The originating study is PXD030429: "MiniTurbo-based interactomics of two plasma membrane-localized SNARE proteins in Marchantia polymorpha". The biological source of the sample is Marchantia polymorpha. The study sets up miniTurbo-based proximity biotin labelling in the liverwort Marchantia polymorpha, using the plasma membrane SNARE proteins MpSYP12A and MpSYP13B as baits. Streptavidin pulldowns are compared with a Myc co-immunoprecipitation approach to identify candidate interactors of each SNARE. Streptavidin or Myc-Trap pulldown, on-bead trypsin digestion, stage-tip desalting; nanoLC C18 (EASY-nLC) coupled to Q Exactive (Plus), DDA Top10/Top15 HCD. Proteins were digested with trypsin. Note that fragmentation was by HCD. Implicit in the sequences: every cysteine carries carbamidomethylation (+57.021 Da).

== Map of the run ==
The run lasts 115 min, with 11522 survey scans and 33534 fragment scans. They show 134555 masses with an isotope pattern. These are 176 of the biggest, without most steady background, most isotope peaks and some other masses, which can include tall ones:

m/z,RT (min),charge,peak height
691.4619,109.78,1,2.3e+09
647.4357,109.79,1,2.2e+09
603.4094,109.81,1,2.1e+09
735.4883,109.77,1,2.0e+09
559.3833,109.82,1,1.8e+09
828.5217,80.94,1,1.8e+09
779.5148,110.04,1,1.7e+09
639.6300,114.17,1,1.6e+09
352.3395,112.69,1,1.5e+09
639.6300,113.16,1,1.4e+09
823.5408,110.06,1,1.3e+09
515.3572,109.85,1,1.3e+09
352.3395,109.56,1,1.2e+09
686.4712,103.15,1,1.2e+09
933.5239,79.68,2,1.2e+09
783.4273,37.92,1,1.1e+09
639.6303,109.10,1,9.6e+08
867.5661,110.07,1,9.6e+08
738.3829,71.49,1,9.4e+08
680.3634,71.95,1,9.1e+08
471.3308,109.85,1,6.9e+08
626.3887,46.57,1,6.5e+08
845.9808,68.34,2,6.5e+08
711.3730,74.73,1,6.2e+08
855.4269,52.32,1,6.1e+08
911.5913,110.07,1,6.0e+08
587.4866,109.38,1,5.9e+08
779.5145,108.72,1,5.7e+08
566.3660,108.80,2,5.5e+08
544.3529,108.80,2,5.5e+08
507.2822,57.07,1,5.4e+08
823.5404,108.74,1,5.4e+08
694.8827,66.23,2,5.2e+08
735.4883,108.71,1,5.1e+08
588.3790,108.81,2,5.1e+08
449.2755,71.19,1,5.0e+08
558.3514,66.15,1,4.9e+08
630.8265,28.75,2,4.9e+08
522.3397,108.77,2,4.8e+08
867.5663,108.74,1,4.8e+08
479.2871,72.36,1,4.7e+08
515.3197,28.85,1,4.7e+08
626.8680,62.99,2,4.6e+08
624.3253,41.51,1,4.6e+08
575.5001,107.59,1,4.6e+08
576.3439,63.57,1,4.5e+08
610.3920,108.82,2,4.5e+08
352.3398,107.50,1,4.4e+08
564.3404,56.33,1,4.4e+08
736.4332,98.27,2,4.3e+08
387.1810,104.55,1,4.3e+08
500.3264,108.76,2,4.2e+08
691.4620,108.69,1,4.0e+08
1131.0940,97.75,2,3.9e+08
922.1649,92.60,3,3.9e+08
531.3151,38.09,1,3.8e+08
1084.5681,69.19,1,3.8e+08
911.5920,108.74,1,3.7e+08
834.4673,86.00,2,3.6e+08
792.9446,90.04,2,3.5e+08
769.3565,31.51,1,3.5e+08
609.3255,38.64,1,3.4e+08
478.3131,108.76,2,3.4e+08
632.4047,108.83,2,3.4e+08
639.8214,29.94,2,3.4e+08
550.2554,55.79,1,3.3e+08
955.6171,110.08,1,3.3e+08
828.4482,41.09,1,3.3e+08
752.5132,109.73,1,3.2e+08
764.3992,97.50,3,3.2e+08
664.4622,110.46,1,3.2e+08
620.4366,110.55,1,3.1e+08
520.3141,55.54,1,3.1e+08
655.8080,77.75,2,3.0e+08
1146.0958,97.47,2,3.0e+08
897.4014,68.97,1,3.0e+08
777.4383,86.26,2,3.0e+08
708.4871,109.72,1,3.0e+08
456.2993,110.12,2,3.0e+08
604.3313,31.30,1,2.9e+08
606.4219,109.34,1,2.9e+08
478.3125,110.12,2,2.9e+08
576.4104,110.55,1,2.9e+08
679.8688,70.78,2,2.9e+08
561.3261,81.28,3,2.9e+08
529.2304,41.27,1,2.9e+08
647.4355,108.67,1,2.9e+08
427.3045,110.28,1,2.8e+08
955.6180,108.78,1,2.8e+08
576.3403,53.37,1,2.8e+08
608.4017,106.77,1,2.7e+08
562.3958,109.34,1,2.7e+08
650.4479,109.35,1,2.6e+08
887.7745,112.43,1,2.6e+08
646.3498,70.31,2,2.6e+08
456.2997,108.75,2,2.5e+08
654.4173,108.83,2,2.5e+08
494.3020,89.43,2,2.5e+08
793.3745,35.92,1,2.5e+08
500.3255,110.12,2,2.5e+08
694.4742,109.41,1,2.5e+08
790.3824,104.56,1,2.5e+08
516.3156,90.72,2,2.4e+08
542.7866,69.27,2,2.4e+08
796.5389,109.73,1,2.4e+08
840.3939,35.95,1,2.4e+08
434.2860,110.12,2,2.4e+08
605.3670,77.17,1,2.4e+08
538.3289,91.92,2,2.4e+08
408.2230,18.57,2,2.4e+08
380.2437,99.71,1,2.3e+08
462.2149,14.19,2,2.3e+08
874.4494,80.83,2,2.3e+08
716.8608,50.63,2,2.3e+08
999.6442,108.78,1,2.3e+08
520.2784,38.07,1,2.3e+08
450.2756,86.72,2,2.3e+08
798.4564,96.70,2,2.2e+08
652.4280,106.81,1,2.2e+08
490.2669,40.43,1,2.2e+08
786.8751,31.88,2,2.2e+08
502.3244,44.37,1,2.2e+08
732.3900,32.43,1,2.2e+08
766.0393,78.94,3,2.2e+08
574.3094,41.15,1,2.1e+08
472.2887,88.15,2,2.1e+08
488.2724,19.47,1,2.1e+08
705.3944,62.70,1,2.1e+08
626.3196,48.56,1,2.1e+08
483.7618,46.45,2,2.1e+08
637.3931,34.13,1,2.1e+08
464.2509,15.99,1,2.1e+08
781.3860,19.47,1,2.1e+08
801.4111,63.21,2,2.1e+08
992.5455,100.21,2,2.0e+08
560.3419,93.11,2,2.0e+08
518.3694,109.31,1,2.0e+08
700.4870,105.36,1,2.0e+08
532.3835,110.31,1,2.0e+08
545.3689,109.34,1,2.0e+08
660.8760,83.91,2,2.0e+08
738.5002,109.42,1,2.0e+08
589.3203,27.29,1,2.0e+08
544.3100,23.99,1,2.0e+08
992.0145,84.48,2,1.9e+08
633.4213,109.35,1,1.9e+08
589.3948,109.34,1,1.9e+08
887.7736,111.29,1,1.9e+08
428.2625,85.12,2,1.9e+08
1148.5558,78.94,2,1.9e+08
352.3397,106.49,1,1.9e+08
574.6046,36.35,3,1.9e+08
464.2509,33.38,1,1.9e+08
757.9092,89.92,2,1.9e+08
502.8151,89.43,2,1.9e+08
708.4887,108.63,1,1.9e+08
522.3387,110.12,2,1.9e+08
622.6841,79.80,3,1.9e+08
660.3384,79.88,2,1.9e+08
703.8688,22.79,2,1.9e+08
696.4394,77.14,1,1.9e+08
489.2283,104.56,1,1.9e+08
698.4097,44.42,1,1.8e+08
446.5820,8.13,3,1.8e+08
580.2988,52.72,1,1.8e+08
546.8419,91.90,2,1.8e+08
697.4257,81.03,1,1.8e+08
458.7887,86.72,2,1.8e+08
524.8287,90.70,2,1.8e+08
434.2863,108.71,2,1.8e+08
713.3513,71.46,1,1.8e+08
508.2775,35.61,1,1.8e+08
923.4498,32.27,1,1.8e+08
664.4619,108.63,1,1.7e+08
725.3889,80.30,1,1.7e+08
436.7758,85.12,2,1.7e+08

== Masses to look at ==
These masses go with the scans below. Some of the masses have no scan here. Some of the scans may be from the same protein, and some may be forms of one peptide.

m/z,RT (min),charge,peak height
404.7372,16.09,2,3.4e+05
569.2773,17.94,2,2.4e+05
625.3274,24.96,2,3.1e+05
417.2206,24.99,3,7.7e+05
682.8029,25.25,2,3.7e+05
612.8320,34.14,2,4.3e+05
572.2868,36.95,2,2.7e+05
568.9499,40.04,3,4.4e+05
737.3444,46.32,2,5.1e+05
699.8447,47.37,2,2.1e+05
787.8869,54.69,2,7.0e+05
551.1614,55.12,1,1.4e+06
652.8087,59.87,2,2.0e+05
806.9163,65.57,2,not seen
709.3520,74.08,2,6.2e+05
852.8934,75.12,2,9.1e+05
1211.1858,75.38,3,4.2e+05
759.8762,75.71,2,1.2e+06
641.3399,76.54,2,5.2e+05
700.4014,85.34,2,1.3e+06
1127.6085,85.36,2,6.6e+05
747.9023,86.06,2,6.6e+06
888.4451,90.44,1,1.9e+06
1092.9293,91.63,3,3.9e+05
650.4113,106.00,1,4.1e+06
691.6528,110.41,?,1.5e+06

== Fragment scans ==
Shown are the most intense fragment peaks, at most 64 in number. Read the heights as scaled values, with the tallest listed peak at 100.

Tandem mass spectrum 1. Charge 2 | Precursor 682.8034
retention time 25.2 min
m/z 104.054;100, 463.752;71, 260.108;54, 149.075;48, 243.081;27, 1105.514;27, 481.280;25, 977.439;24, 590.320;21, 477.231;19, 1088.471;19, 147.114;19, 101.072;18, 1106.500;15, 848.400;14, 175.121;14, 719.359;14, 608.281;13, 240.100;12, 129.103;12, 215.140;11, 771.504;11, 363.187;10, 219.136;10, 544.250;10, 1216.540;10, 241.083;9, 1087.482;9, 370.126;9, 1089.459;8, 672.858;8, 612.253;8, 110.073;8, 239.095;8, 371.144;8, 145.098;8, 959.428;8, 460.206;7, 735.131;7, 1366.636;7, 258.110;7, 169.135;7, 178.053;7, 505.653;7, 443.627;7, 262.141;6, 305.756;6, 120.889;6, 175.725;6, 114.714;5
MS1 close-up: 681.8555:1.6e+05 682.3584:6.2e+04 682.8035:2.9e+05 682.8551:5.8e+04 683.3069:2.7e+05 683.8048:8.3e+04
Peptide: MQQEEELNTDK
Probability: 99%
Other possibilities: none found
Fragment annotation: 147.114: y1, 262.141: y2, 363.187: y3, 477.231: y4, 590.320: y5, 719.359: y6, 848.400: y7, 977.439: y8, 1105.514: y9, 260.108: b2, 129.103: y1-H2O, 460.206: y4-NH3, 959.428: y8-H2O, 1087.482: y9-H2O, 1088.471: y9-NH3, 544.250: y9-H2O++, 1216.540: y10-NH3, 608.281: y10-H2O++, 243.081: b2-NH3, 371.144: b3-NH3, 240.100: QE-H2O internal, 258.110: QE internal, 101.072: imm Q, 104.054: imm M

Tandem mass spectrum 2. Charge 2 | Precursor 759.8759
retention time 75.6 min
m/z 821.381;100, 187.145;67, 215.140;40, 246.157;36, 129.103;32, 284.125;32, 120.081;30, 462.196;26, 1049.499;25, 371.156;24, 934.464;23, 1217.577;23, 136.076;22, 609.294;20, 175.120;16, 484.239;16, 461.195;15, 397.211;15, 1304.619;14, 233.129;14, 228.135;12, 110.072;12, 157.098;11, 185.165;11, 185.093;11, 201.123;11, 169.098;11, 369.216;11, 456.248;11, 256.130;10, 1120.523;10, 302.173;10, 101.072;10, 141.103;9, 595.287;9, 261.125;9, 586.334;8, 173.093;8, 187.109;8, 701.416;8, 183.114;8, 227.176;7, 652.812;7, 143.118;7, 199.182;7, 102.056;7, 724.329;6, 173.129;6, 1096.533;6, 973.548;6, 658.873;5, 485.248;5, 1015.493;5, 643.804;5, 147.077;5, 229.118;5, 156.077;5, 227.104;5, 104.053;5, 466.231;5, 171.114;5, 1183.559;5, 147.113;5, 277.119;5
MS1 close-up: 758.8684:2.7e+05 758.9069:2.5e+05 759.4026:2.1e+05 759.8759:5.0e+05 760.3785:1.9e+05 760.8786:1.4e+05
Peptide: TISPADLPESFDAR
Probability: 99%
Other possibilities: none found
Fragment annotation: 175.120: y1, 246.157: y2, 595.287: y5, 724.329: y6, 821.381: y7, 934.464: y8, 1049.499: y9, 1120.523: y10, 1217.577: y11, 609.294: y11++, 1304.619: y12, 652.812: y12++, 215.140: b2, 302.173: b3, 643.804: y12-H2O++, 187.145: a2, 141.103: PA-CO internal, 157.098: SP-CO internal, 169.098: PA internal, 173.129: IS-CO internal, 183.114: IS-H2O internal, 185.093: SP internal, 201.123: IS internal, 227.104: PE internal, 229.118: DL internal, 256.130: SPA internal, 284.125: PAD internal, 369.216: ISPA internal, 371.156: SPAD internal, 397.211: PADL internal, 102.056: imm E, 120.081: imm F

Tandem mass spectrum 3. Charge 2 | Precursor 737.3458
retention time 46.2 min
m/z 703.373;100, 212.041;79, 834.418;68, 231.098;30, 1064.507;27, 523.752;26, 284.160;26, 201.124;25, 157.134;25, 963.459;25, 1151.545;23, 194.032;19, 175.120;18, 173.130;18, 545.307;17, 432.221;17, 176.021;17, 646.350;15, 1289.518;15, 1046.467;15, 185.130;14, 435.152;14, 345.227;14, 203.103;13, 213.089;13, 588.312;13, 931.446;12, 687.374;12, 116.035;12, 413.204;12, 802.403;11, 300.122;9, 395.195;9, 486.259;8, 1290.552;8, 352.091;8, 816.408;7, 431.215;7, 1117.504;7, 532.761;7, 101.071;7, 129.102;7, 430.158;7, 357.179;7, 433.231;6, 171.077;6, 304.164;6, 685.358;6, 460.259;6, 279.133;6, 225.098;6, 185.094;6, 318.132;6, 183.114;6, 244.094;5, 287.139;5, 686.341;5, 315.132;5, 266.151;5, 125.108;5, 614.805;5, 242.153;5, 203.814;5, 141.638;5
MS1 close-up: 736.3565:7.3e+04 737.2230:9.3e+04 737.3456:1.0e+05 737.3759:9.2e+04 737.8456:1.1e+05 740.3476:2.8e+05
Peptide: IAGDADEDVQDGLR
Probability: 99%
Other possibilities: none found
Fragment annotation: 175.120: y1, 345.227: y3, 460.259: y4, 588.312: y5, 687.374: y6, 802.403: y7, 931.446: y8, 1046.467: y9, 523.752: y9++, 1117.504: y10, 185.130: b2, 242.153: b3, 357.179: b4, 157.134: a2, 101.071: imm Q

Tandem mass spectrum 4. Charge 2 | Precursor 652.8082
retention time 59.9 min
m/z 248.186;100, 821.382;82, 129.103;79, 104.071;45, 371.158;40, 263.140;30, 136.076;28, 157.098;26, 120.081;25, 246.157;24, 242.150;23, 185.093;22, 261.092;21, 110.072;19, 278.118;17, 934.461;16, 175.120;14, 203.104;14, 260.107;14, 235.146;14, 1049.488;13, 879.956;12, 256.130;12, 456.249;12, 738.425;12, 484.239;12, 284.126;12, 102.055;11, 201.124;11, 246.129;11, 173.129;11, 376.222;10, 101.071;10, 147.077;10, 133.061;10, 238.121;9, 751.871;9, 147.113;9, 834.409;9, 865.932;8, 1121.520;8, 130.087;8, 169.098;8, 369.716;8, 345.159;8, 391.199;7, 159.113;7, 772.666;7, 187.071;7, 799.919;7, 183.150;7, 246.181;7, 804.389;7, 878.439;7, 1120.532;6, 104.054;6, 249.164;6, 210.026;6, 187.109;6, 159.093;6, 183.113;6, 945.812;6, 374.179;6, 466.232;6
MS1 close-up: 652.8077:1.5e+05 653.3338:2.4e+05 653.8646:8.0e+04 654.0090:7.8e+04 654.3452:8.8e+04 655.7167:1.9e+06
Compared with scan 2, this peptide measures about 214.14 Da lighter. The peaks in common include that scan's y1, y2, y7, y8, y9 and y10.
Peptide: SPADLPESFDAR
Probability: 99%
Other possibilities: none found
Fragment annotation: 175.120: y1, 246.157: y2, 821.382: y7, 934.461: y8, 1049.488: y9, 1120.532: y10, 185.093: b2, 256.130: b3, 371.158: b4, 484.239: b5, 238.121: b3-H2O, 466.232: b5-H2O, 157.098: a2, 456.249: a5, 284.126: PAD internal, 102.055: imm E, 120.081: imm F

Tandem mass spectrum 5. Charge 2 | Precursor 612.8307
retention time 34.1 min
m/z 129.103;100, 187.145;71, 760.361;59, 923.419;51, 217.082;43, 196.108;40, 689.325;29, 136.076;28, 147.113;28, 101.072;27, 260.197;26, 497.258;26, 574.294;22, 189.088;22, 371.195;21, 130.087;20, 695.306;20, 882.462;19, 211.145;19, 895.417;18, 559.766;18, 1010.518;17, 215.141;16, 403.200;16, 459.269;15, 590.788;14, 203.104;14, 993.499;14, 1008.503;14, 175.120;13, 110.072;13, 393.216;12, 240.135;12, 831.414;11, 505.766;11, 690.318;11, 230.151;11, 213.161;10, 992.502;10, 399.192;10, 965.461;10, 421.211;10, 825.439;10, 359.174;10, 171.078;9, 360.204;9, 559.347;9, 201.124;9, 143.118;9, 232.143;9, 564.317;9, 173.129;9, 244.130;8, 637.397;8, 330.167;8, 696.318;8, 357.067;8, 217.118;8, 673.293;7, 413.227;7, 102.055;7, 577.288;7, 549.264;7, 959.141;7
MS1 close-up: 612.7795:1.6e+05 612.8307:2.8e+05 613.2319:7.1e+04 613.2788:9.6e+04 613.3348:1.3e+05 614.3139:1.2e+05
Peptide: TIQGHEIGEIK
Probability: 80%
Other possibilities: anything else (confidence 20%)
Fragment annotation: 147.113: y1, 260.197: y2, 559.347: y5, 825.439: y7, 413.227: y7++, 882.462: y8, 1010.518: y9, 505.766: y9++, 215.141: b2, 965.461: b9, 129.103: y1-H2O, 130.087: y1-NH3, 992.502: y9-H2O, 993.499: y9-NH3, 497.258: y9-NH3++, 187.145: a2, 101.072: imm Q, 102.055: imm E, 110.072: imm H

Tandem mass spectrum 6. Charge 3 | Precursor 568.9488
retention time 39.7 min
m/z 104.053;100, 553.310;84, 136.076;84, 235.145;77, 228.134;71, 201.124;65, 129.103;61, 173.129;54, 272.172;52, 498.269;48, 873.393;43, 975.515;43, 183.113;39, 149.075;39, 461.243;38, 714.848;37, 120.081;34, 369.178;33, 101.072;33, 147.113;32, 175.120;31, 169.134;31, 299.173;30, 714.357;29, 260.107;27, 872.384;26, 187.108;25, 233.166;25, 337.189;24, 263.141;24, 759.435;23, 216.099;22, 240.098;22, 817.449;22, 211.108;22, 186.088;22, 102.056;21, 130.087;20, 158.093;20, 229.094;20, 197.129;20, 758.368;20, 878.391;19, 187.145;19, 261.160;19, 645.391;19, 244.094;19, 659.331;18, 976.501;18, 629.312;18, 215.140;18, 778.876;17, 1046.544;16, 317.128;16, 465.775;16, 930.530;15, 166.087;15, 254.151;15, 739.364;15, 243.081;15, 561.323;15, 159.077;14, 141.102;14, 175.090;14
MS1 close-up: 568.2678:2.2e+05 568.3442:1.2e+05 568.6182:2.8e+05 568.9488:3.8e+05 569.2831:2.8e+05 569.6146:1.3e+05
Peptide: MQQEEELNTDKALR
Probability: 55%
Other possibilities: anything else (confidence 45%)
Fragment annotation: 175.120: y1, 817.449: y7, 930.530: y8, 465.775: y8++, 659.331: y11++, 260.107: b2, 158.093: y1-NH3, 714.357: y12-H2O++, 714.848: y12-NH3++, 778.876: y13-NH3++, 243.081: b2-NH3, 101.072: imm Q, 102.056: imm E, 104.053: imm M

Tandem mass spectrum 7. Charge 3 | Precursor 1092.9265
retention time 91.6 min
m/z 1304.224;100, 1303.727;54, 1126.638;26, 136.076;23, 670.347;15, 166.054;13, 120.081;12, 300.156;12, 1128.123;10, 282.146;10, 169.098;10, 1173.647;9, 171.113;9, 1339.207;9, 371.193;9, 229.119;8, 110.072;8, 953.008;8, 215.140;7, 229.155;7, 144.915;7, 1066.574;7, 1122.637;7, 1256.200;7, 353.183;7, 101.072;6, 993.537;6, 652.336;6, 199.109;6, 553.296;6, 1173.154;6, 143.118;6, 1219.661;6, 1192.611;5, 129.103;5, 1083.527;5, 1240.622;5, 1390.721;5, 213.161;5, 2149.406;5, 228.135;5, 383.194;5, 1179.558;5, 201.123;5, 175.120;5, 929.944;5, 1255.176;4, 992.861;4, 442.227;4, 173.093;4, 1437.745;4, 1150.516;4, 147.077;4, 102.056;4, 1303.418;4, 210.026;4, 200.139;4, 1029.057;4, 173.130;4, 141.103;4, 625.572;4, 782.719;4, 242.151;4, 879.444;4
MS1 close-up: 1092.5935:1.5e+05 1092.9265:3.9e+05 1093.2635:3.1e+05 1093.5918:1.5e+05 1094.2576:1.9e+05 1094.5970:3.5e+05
Peptide: LDAPTTAPAWPVGVSGPRPPTTLPFPVPPSPR via the M+1 peak
Probability: 90%
Other possibilities: none found
Fragment annotation: 175.120: y1, 993.537: y9, 1126.638: y22++, 1219.661: y23++, 1255.176: y24++, 1303.727: y25++, 229.119: b2, 300.156: b3, 670.347: b7, 282.146: b3-H2O, 652.336: b7-H2O, 201.123: a2, 371.193: APTT internal, 120.081: imm F, 1304.224: y25++ iso1

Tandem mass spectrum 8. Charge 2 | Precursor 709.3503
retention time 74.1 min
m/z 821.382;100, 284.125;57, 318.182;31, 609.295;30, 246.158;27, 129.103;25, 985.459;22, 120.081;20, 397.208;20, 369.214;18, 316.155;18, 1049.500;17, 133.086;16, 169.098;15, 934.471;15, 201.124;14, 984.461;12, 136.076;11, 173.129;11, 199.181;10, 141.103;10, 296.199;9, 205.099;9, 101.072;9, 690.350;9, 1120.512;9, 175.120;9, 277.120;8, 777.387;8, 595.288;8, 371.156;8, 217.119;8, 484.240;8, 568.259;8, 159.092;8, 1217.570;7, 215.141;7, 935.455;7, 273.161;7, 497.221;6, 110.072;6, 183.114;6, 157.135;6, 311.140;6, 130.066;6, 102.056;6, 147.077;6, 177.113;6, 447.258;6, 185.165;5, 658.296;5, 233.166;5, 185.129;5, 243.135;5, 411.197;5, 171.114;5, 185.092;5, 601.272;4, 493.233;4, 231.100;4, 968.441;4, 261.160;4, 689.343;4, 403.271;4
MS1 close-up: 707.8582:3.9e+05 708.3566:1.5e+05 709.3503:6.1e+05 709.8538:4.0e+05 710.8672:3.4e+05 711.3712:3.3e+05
Against scan 2, this peptide measures about 101.05 Da lighter. The peaks in common include scan 2's y2, y5, y7, y8, y9, y10, y11 and y11++. Shifted by that mass: scan 2's b3 to 201.124 (b2 here).
Peptide: ISPADLPESFDAR
Probability: 99%
Other possibilities: none found
Fragment annotation: 175.120: y1, 246.158: y2, 595.288: y5, 821.382: y7, 411.197: y7++, 934.471: y8, 1049.500: y9, 1120.512: y10, 1217.570: y11, 609.295: y11++, 201.124: b2, 369.214: b4, 484.240: b5, 183.114: b2-H2O, 173.129: a2, 284.125: PAD internal, 371.156: SPAD internal, 397.208: PADL internal, 102.056: imm E, 120.081: imm F

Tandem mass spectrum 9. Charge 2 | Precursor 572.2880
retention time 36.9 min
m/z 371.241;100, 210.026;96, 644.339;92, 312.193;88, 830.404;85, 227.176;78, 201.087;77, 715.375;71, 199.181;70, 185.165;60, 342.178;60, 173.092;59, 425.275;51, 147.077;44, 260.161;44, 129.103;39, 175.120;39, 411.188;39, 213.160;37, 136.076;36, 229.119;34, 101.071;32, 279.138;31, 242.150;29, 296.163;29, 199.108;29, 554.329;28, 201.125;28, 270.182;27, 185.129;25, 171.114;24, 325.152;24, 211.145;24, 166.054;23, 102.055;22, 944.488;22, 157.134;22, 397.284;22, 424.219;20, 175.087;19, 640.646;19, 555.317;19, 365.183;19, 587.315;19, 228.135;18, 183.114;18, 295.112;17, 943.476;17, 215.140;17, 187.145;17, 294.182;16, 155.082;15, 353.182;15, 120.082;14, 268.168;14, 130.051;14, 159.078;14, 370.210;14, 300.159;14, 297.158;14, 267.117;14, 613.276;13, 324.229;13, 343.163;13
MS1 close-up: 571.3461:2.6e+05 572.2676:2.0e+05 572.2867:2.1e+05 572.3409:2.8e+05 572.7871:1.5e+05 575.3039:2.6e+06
Peptide: EALDAGTDPVR
Probability: 99%
Other possibilities: none found
Fragment annotation: 175.120: y1, 371.241: y3, 587.315: y5, 644.339: y6, 715.375: y7, 830.404: y8, 943.476: y9, 201.087: b2, 296.163: b3-H2O, 411.188: b4-H2O, 102.055: a1, 173.092: a2, 300.159: ALD internal

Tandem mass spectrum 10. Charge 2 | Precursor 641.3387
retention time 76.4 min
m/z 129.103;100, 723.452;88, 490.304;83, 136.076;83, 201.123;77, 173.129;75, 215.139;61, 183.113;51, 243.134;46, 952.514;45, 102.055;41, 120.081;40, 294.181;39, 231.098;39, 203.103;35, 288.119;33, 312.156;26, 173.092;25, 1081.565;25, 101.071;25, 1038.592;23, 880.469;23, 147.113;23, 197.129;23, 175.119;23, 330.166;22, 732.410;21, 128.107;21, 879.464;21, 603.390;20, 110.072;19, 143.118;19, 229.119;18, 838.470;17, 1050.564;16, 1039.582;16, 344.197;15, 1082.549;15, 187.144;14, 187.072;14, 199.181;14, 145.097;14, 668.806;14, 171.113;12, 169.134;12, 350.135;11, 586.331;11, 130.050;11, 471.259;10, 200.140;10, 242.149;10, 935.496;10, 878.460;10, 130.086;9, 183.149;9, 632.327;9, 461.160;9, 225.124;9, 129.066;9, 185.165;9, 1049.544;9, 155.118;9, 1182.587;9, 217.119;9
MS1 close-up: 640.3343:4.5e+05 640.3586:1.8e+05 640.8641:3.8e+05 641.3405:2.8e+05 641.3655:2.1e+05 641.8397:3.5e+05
Peptide: VTEGYELPVFK
Probability: 99%
Other possibilities: none found
Fragment annotation: 147.113: y1, 294.181: y2, 490.304: y4, 603.390: y5, 952.514: y8, 1081.565: y9, 201.123: b2, 330.166: b3, 129.103: y1-H2O, 130.086: y1-NH3, 878.460: y7-NH3, 935.496: y8-NH3, 183.113: b2-H2O, 312.156: b3-H2O, 173.129: a2, 632.327: parent-H2O++, 288.119: TEG internal, 344.197: PVF internal, 350.135: EGY internal, 102.055: imm E, 120.081: imm F, 136.076: imm Y

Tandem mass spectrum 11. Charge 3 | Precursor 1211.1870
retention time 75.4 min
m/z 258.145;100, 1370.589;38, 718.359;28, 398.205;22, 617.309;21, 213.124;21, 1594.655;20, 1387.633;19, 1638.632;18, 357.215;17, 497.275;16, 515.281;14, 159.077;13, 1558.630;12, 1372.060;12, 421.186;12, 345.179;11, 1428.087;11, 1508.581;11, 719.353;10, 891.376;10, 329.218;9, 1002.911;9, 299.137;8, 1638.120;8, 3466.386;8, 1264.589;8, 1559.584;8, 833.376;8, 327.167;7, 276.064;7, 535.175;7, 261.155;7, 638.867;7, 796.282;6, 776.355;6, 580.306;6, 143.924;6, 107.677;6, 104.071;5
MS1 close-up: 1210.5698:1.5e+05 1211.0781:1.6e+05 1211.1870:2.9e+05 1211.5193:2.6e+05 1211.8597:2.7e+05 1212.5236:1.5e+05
Peptide: TGVVSATCDPYFDNVGCGHPGCSPVYDTPVCNK via the M+1 peak
Probability: 90%
Other possibilities: none found
Fragment annotation: 261.155: y2, 421.186: y3, 617.309: y5, 718.359: y6, 833.376: y7, 1002.911: y18++, 1370.589: y24++, 1428.087: y25++, 1558.630: y27++, 159.077: b2, 258.145: b3, 357.215: b4, 515.281: b6, 776.355: b8, 891.376: b9, 497.275: b6-H2O, 3466.386: b32-H2O, 329.218: a4, 276.064: CD internal

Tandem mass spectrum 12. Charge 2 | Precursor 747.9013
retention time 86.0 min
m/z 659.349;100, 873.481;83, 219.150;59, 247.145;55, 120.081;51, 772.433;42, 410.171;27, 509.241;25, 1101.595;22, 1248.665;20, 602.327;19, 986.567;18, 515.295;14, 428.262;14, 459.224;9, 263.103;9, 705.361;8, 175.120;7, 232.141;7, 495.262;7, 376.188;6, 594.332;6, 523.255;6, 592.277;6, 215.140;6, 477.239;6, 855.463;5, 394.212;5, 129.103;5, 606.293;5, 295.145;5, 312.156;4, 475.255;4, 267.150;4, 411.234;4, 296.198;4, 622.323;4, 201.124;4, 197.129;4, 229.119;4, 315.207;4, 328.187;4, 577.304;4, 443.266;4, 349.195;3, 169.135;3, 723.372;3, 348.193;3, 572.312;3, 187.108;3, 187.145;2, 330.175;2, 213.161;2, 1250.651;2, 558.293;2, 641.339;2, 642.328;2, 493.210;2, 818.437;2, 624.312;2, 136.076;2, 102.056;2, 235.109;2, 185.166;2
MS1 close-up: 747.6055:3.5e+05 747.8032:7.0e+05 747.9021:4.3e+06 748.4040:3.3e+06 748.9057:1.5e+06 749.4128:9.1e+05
Peptide: VFFDITIGSSPVGR
Probability: 99%
Other possibilities: none found
Fragment annotation: 175.120: y1, 232.141: y2, 428.262: y4, 515.295: y5, 602.327: y6, 659.349: y7, 330.175: y7++, 772.433: y8, 873.481: y9, 986.567: y10, 1101.595: y11, 1248.665: y12, 247.145: b2, 394.212: b3, 509.241: b4, 622.323: b5, 723.372: b6, 411.234: y4-NH3, 641.339: y7-H2O, 642.328: y7-NH3, 855.463: y9-H2O, 705.361: b6-H2O, 219.150: a2, 594.332: a5, 169.135: PV-CO internal, 187.145: IT-CO internal, 197.129: PV internal, 201.124: DI-CO internal, 215.140: IT internal, 229.119: DI internal, 235.109: FD-CO internal, 263.103: FD internal, 267.150: FF-CO internal, 295.145: FF internal, 376.188: FDI internal, 410.171: FFD internal, 477.239: FDIT internal, 523.255: FFDI internal, 120.081: imm F

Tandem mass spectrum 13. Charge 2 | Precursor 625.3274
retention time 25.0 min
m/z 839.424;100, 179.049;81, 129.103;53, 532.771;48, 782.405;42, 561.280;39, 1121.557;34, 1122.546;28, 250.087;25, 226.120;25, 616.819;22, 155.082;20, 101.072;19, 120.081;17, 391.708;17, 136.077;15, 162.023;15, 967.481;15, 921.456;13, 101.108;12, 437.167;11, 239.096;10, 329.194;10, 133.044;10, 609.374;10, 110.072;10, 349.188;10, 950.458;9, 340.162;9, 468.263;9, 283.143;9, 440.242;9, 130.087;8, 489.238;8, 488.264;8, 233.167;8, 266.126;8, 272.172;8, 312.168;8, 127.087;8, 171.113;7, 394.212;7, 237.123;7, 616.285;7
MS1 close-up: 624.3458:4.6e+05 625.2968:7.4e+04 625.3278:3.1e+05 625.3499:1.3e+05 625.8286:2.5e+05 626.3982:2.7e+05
Peptide: KGPQGPPQMGPR
Probability: 99%
Other possibilities: none found
Fragment annotation: 272.172: y2, 329.194: y3, 782.405: y7, 391.708: y7++, 839.424: y8, 967.481: y9, 532.771: y10++, 1121.557: y11, 561.280: y11++, 468.263: b5, 921.456: b9, 312.168: y3-NH3, 950.458: y9-NH3, 394.212: b4-NH3, 101.108: a1, 616.819: parent-NH3++, 127.087: GP-CO internal, 155.082: GP internal, 226.120: PQ internal, 283.143: GPQ internal, 340.162: GPQG internal, 101.072: imm Q

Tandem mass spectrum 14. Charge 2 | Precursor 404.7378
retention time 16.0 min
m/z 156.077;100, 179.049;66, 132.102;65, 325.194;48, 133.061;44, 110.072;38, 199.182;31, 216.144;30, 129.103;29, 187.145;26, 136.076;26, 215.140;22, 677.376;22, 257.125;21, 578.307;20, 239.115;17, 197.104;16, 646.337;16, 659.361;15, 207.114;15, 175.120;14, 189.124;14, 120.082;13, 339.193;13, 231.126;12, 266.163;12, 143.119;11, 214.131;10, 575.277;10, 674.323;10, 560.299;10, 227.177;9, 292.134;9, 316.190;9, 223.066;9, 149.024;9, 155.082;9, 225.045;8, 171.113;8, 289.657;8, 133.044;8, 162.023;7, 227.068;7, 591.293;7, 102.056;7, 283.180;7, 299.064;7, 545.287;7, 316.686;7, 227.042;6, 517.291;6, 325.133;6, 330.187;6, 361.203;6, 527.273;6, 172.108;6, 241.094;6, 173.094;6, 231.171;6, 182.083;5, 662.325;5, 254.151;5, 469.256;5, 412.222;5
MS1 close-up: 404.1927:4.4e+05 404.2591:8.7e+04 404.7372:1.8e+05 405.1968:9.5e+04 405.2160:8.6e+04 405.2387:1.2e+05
Peptide: none found

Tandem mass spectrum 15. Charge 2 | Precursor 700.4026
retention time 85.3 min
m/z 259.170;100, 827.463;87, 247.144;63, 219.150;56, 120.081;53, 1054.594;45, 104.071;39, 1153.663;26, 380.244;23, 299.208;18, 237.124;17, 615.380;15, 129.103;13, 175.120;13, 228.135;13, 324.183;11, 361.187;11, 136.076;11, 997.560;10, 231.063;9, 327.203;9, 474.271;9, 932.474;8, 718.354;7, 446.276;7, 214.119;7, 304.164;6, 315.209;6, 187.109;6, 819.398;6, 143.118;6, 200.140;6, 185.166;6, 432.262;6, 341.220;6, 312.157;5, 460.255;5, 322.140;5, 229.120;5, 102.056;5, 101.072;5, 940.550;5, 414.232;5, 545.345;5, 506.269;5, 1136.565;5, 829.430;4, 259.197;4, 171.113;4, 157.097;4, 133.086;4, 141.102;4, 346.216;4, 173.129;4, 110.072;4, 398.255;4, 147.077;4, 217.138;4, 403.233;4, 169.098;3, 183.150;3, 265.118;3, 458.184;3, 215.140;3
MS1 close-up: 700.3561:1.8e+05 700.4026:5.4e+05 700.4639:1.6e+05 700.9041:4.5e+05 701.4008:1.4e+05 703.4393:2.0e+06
Peptide: VFVGGIPDVLVER
Probability: 99%
Other possibilities: none found
Fragment annotation: 175.120: y1, 304.164: y2, 615.380: y5, 827.463: y7, 414.232: y7++, 940.550: y8, 1054.594: y10, 1153.663: y11, 247.144: b2, 346.216: b3, 403.233: b4, 460.255: b5, 997.560: b10, 219.150: a2, 432.262: a5, 129.103: VG-CO internal, 143.118: GI-CO internal, 157.097: VG internal, 171.113: GI internal, 214.119: VGG internal, 228.135: GGI internal, 229.120: VE internal, 312.157: PDV internal, 327.203: VGGI internal, 361.187: FVGG internal, 102.056: imm E, 120.081: imm F

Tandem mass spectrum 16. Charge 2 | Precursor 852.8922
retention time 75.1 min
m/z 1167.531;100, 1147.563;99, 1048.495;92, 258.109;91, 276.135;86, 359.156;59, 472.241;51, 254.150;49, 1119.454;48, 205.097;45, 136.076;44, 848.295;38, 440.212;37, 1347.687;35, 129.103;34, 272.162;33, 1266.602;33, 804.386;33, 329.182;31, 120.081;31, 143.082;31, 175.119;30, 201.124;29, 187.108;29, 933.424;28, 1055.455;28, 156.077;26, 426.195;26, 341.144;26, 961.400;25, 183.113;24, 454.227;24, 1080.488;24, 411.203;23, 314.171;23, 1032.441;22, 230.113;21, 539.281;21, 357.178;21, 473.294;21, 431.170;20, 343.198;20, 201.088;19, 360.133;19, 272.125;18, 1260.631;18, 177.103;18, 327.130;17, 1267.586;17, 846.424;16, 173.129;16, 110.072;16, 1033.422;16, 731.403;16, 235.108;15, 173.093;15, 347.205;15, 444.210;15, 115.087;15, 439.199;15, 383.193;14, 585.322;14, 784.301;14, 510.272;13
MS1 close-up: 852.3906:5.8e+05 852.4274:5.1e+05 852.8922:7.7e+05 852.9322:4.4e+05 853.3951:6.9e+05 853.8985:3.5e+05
Peptide: GFAYVSFESEDAVQR
Probability: 90%
Other possibilities: none found
Fragment annotation: 175.119: y1, 804.386: y7, 933.424: y8, 1080.488: y9, 1167.531: y10, 1266.602: y11, 205.097: b2, 276.135: b3, 439.199: b4, 177.103: a2, 411.203: a4, 120.081: imm F, 136.076: imm Y

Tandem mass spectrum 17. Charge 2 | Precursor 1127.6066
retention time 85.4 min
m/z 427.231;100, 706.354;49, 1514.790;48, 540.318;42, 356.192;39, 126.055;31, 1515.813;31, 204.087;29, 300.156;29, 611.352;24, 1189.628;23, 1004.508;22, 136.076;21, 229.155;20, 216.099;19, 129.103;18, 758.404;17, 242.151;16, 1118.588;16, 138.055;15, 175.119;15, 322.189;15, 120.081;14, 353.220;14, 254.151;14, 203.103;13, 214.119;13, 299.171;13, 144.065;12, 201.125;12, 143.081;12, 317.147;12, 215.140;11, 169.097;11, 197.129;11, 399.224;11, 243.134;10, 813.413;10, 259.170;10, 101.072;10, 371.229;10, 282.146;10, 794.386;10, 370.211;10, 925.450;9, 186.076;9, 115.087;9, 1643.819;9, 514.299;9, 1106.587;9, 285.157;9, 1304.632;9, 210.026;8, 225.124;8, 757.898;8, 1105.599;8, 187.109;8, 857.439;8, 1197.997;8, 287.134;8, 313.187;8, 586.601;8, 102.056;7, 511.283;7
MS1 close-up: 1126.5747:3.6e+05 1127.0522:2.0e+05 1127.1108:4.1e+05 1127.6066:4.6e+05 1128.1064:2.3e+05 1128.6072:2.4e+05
Peptide: no peptide assigned

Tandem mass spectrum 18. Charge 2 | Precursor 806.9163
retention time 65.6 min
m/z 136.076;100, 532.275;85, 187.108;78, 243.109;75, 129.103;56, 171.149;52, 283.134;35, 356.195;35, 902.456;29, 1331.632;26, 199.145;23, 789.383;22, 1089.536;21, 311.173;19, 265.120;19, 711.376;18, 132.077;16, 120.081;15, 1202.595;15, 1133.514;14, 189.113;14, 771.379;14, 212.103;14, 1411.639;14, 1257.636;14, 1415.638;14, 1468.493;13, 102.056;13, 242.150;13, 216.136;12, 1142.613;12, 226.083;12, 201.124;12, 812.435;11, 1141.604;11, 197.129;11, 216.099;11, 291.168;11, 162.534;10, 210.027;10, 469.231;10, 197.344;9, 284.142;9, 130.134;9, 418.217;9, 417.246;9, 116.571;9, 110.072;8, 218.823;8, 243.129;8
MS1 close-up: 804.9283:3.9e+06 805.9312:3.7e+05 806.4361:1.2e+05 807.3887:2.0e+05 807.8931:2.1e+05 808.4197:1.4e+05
Peptide: NQLQNILEQPGSSGK
Probability: 90%
Other possibilities: none found
Fragment annotation: 291.168: y3, 532.275: y6, 789.383: y8, 902.456: y9, 1257.636: y12, 243.109: b2, 356.195: b3, 711.376: b6, 129.103: y1-H2O, 187.108: y2-NH3, 226.083: b2-NH3, 102.056: imm E

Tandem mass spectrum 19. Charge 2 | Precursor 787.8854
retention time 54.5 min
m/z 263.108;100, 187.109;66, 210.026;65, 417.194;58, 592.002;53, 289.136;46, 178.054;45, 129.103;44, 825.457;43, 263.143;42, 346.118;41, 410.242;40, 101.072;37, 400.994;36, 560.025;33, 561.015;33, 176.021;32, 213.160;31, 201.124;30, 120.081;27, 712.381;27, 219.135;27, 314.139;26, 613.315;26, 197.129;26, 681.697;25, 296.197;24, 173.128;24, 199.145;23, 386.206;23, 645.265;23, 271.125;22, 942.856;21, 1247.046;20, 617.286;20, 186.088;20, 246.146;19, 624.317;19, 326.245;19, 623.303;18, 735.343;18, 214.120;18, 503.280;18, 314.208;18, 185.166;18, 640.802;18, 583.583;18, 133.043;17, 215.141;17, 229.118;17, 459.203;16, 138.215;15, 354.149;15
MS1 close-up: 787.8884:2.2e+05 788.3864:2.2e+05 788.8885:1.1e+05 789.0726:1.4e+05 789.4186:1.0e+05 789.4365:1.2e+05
Peptide: CKQPVVIADCGQLS
Probability: 90%
Other possibilities: none found
Fragment annotation: 219.135: y2, 289.136: b2, 417.194: b3, 613.315: b5, 712.381: b6, 825.457: b7, 201.124: y2-H2O, 386.206: y4-H2O, 271.125: b2-H2O, 133.043: a1, 296.197: PVV internal, 346.118: CGQ internal, 459.203: CGQL internal, 101.072: imm Q

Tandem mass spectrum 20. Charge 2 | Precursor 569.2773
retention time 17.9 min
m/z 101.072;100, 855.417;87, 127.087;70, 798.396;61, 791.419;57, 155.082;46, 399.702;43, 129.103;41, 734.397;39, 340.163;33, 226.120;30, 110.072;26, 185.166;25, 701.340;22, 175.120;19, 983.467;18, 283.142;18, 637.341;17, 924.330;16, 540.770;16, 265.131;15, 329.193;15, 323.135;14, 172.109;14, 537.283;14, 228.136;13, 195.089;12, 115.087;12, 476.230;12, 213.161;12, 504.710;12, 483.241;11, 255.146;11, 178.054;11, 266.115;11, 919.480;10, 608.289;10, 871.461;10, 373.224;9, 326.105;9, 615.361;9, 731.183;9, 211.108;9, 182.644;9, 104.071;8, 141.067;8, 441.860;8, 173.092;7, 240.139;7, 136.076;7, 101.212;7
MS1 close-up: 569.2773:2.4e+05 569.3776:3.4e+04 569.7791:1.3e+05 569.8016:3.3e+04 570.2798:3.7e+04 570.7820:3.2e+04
Peptide: GPQGPPQM(ox)GPR
Probability: 99%
Other possibilities: none found
Fragment annotation: 175.120: y1, 329.193: y3, 476.230: y4, 701.340: y6, 798.396: y7, 399.702: y7++, 855.417: y8, 540.770: y10++, 155.082: b2, 283.142: b3, 340.163: b4, 637.341: y6-CH4SO, 734.397: y7-CH4SO, 791.419: y8-CH4SO, 919.480: y9-CH4SO, 265.131: b3-H2O, 266.115: b3-NH3, 323.135: b4-NH3, 127.087: a2, 255.146: a3, 537.283: parent-CH4SO++, 226.120: PQ internal, 101.072: imm Q

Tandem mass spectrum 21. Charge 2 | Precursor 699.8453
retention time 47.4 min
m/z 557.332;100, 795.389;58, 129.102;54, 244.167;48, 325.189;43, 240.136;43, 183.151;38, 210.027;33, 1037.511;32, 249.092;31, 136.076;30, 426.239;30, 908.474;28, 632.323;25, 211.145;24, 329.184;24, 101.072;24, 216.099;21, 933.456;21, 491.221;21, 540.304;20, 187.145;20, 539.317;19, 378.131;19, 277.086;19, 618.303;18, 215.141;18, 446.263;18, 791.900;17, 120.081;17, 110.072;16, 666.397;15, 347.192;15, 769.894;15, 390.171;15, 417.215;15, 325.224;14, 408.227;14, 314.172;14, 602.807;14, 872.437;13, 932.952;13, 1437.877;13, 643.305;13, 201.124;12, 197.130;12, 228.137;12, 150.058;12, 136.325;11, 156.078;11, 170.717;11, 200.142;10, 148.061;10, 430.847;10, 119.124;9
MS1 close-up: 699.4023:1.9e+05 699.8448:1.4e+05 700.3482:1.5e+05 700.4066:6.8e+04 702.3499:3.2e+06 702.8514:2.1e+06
Peptide: ITM(ox)ELYADTTPK
Probability: 99%
Other possibilities: none found
Fragment annotation: 244.167: y2, 446.263: y4, 632.323: y6, 795.389: y7, 908.474: y8, 1037.511: y9, 643.305: y11++, 215.141: b2, 491.221: b4, 129.102: y1-H2O, 197.130: b2-H2O, 540.304: b5-CH4SO, 187.145: a2, 378.131: TM(ox)E internal, 390.171: M(ox)EL internal, 136.076: imm Y

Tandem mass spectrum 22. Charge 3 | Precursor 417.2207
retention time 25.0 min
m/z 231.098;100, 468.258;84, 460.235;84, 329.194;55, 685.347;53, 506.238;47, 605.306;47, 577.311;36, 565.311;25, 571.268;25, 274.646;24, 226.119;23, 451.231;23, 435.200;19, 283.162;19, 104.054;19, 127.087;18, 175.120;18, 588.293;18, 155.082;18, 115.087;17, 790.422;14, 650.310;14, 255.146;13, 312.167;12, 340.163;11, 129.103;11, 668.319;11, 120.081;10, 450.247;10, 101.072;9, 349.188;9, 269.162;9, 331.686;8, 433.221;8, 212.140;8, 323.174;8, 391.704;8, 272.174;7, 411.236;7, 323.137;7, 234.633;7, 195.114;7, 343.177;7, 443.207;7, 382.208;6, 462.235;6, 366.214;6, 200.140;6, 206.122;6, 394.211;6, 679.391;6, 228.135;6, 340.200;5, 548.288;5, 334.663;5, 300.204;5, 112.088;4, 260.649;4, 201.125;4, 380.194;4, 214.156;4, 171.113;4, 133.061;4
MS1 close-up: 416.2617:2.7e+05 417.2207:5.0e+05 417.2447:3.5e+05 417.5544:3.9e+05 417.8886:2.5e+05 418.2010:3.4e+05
The same neutral mass as scan 13, in a different charge state and at about the same time. Recurring here: scan 13's b5, y2, y3 and y7++.
Peptide: KGPQGPPQMGPR
Probability: 99%
Other possibilities: none found
Fragment annotation: 175.120: y1, 272.174: y2, 329.194: y3, 460.235: y4, 588.293: y5, 685.347: y6, 343.177: y6++, 391.704: y7++, 411.236: b4, 206.122: b4++, 468.258: b5, 234.633: b5++, 565.311: b6, 283.162: b6++, 331.686: b7++, 790.422: b8, 255.146: y2-NH3, 312.167: y3-NH3, 443.207: y4-NH3, 571.268: y5-NH3, 668.319: y6-NH3, 334.663: y6-NH3++, 394.211: b4-NH3, 450.247: b5-H2O, 451.231: b5-NH3, 226.119: b5-NH3++, 548.288: b6-NH3, 274.646: b6-NH3++, 323.174: b7-NH3++, 127.087: GP-CO internal, 155.082: GP internal, 195.114: PP internal, 340.163: GPQG internal, 380.194: PQGP internal, 605.306: PQGPPQ internal, 101.072: imm Q, 104.054: imm M, 112.088: imm R-NH3

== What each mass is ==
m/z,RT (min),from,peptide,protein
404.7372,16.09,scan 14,unknown,-
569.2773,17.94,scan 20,GPQGPPQM(ox)GPR,"Photosystem I reaction center subunit VI, chloroplastic (A0A176WF41)"
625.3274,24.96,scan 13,KGPQGPPQMGPR,"Photosystem I reaction center subunit VI, chloroplastic (A0A176WF41)"
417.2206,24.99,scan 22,KGPQGPPQMGPR,"Photosystem I reaction center subunit VI, chloroplastic (A0A176WF41)"
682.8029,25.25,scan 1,MQQEEELNTDK,Kinesin motor domain-containing protein (A0A176W768)
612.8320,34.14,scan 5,TIQGHEIGEIK (uncertain),"RRM domain-containing protein (A0A176W8E9), if the peptide is right"
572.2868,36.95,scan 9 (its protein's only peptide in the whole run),EALDAGTDPVR,"3,4-dihydroxy-2-butanone kinase (A0A176WEB1) (rests on one peptide)"
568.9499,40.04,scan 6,MQQEEELNTDKALR (uncertain),"Kinesin motor domain-containing protein (A0A176W768), if the peptide is right"
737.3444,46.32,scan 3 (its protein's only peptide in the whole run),IAGDADEDVQDGLR,Mediator of RNA polymerase II transcription subunit 13 (A0A176WK76) (rests on one peptide)
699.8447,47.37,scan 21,ITM(ox)ELYADTTPK,Peptidyl-prolyl cis-trans isomerase (A0A176VHH1)
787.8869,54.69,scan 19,CKQPVVIADCGQLS,Peptidyl-prolyl cis-trans isomerase (A0A176VHH1)
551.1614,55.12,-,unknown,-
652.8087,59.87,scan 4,SPADLPESFDAR,Peptidase C1A papain C-terminal domain-containing protein (A0A176VDW2)
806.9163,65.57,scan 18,NQLQNILEQPGSSGK,Kinesin motor domain-containing protein (A0A176W768)
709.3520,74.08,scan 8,ISPADLPESFDAR,Peptidase C1A papain C-terminal domain-containing protein (A0A176VDW2)
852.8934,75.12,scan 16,GFAYVSFESEDAVQR,RRM domain-containing protein (A0A176W8E9)
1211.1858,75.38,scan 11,TGVVSATCDPYFDNVGCGHPGCSPVYDTPVCNK via the M+1 peak,Peptidase C1A papain C-terminal domain-containing protein (A0A176VDW2)
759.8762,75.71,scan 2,TISPADLPESFDAR,Peptidase C1A papain C-terminal domain-containing protein (A0A176VDW2)
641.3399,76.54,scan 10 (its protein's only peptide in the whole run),VTEGYELPVFK,Gelsolin-like domain-containing protein (A0AAF6BXV9) (rests on one peptide)
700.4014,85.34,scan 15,VFVGGIPDVLVER,RRM domain-containing protein (A0A176W8E9)
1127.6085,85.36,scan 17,unknown,-
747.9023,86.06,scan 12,VFFDITIGSSPVGR,Peptidyl-prolyl cis-trans isomerase (A0A176VHH1)
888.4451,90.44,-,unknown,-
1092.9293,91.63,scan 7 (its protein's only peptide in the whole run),LDAPTTAPAWPVGVSGPRPPTTLPFPVPPSPR via the M+1 peak,"3,4-dihydroxy-2-butanone kinase (A0A176WEB1) (rests on one peptide)"
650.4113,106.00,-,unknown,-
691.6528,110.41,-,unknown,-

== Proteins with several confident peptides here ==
- Scans 1 and 18: 2 peptides of Kinesin motor domain-containing protein (AXG93_2490s1000, A0A176W768). These scans cover residues 283-293 and 1164-1178 of its 1572 residues. Scan 6 may belong here too.
- Scans 2, 4, 8 and 11: 4 peptides of Peptidase C1A papain C-terminal domain-containing protein (AXG93_4846s1140, A0A176VDW2). These scans cover residues 114-127 and 203-235 of its 402 residues.
- Scans 7 and 9: 2 peptides of 3,4-dihydroxy-2-butanone kinase (AXG93_3415s1380, A0A176WEB1). These scans cover residues 331-362 and 519-529 of its 592 residues.
- Scans 12, 19 and 21: 3 peptides of Peptidyl-prolyl cis-trans isomerase (AXG93_3932s1030, A0A176VHH1). These scans cover residues 9-34 and 162-175 of its 175 residues.
- Scans 13, 20 and 22: 2 peptides of Photosystem I reaction center subunit VI, chloroplastic (AXG93_1838s1400, A0A176WF41). These scans cover residues 128-139 of its 142 residues.
- Scans 15 and 16: 2 peptides of RRM domain-containing protein (AXG93_2960s1000, A0A176W8E9). These scans cover residues 49-63 and 199-211 of its 330 residues. Scan 5 may belong here too.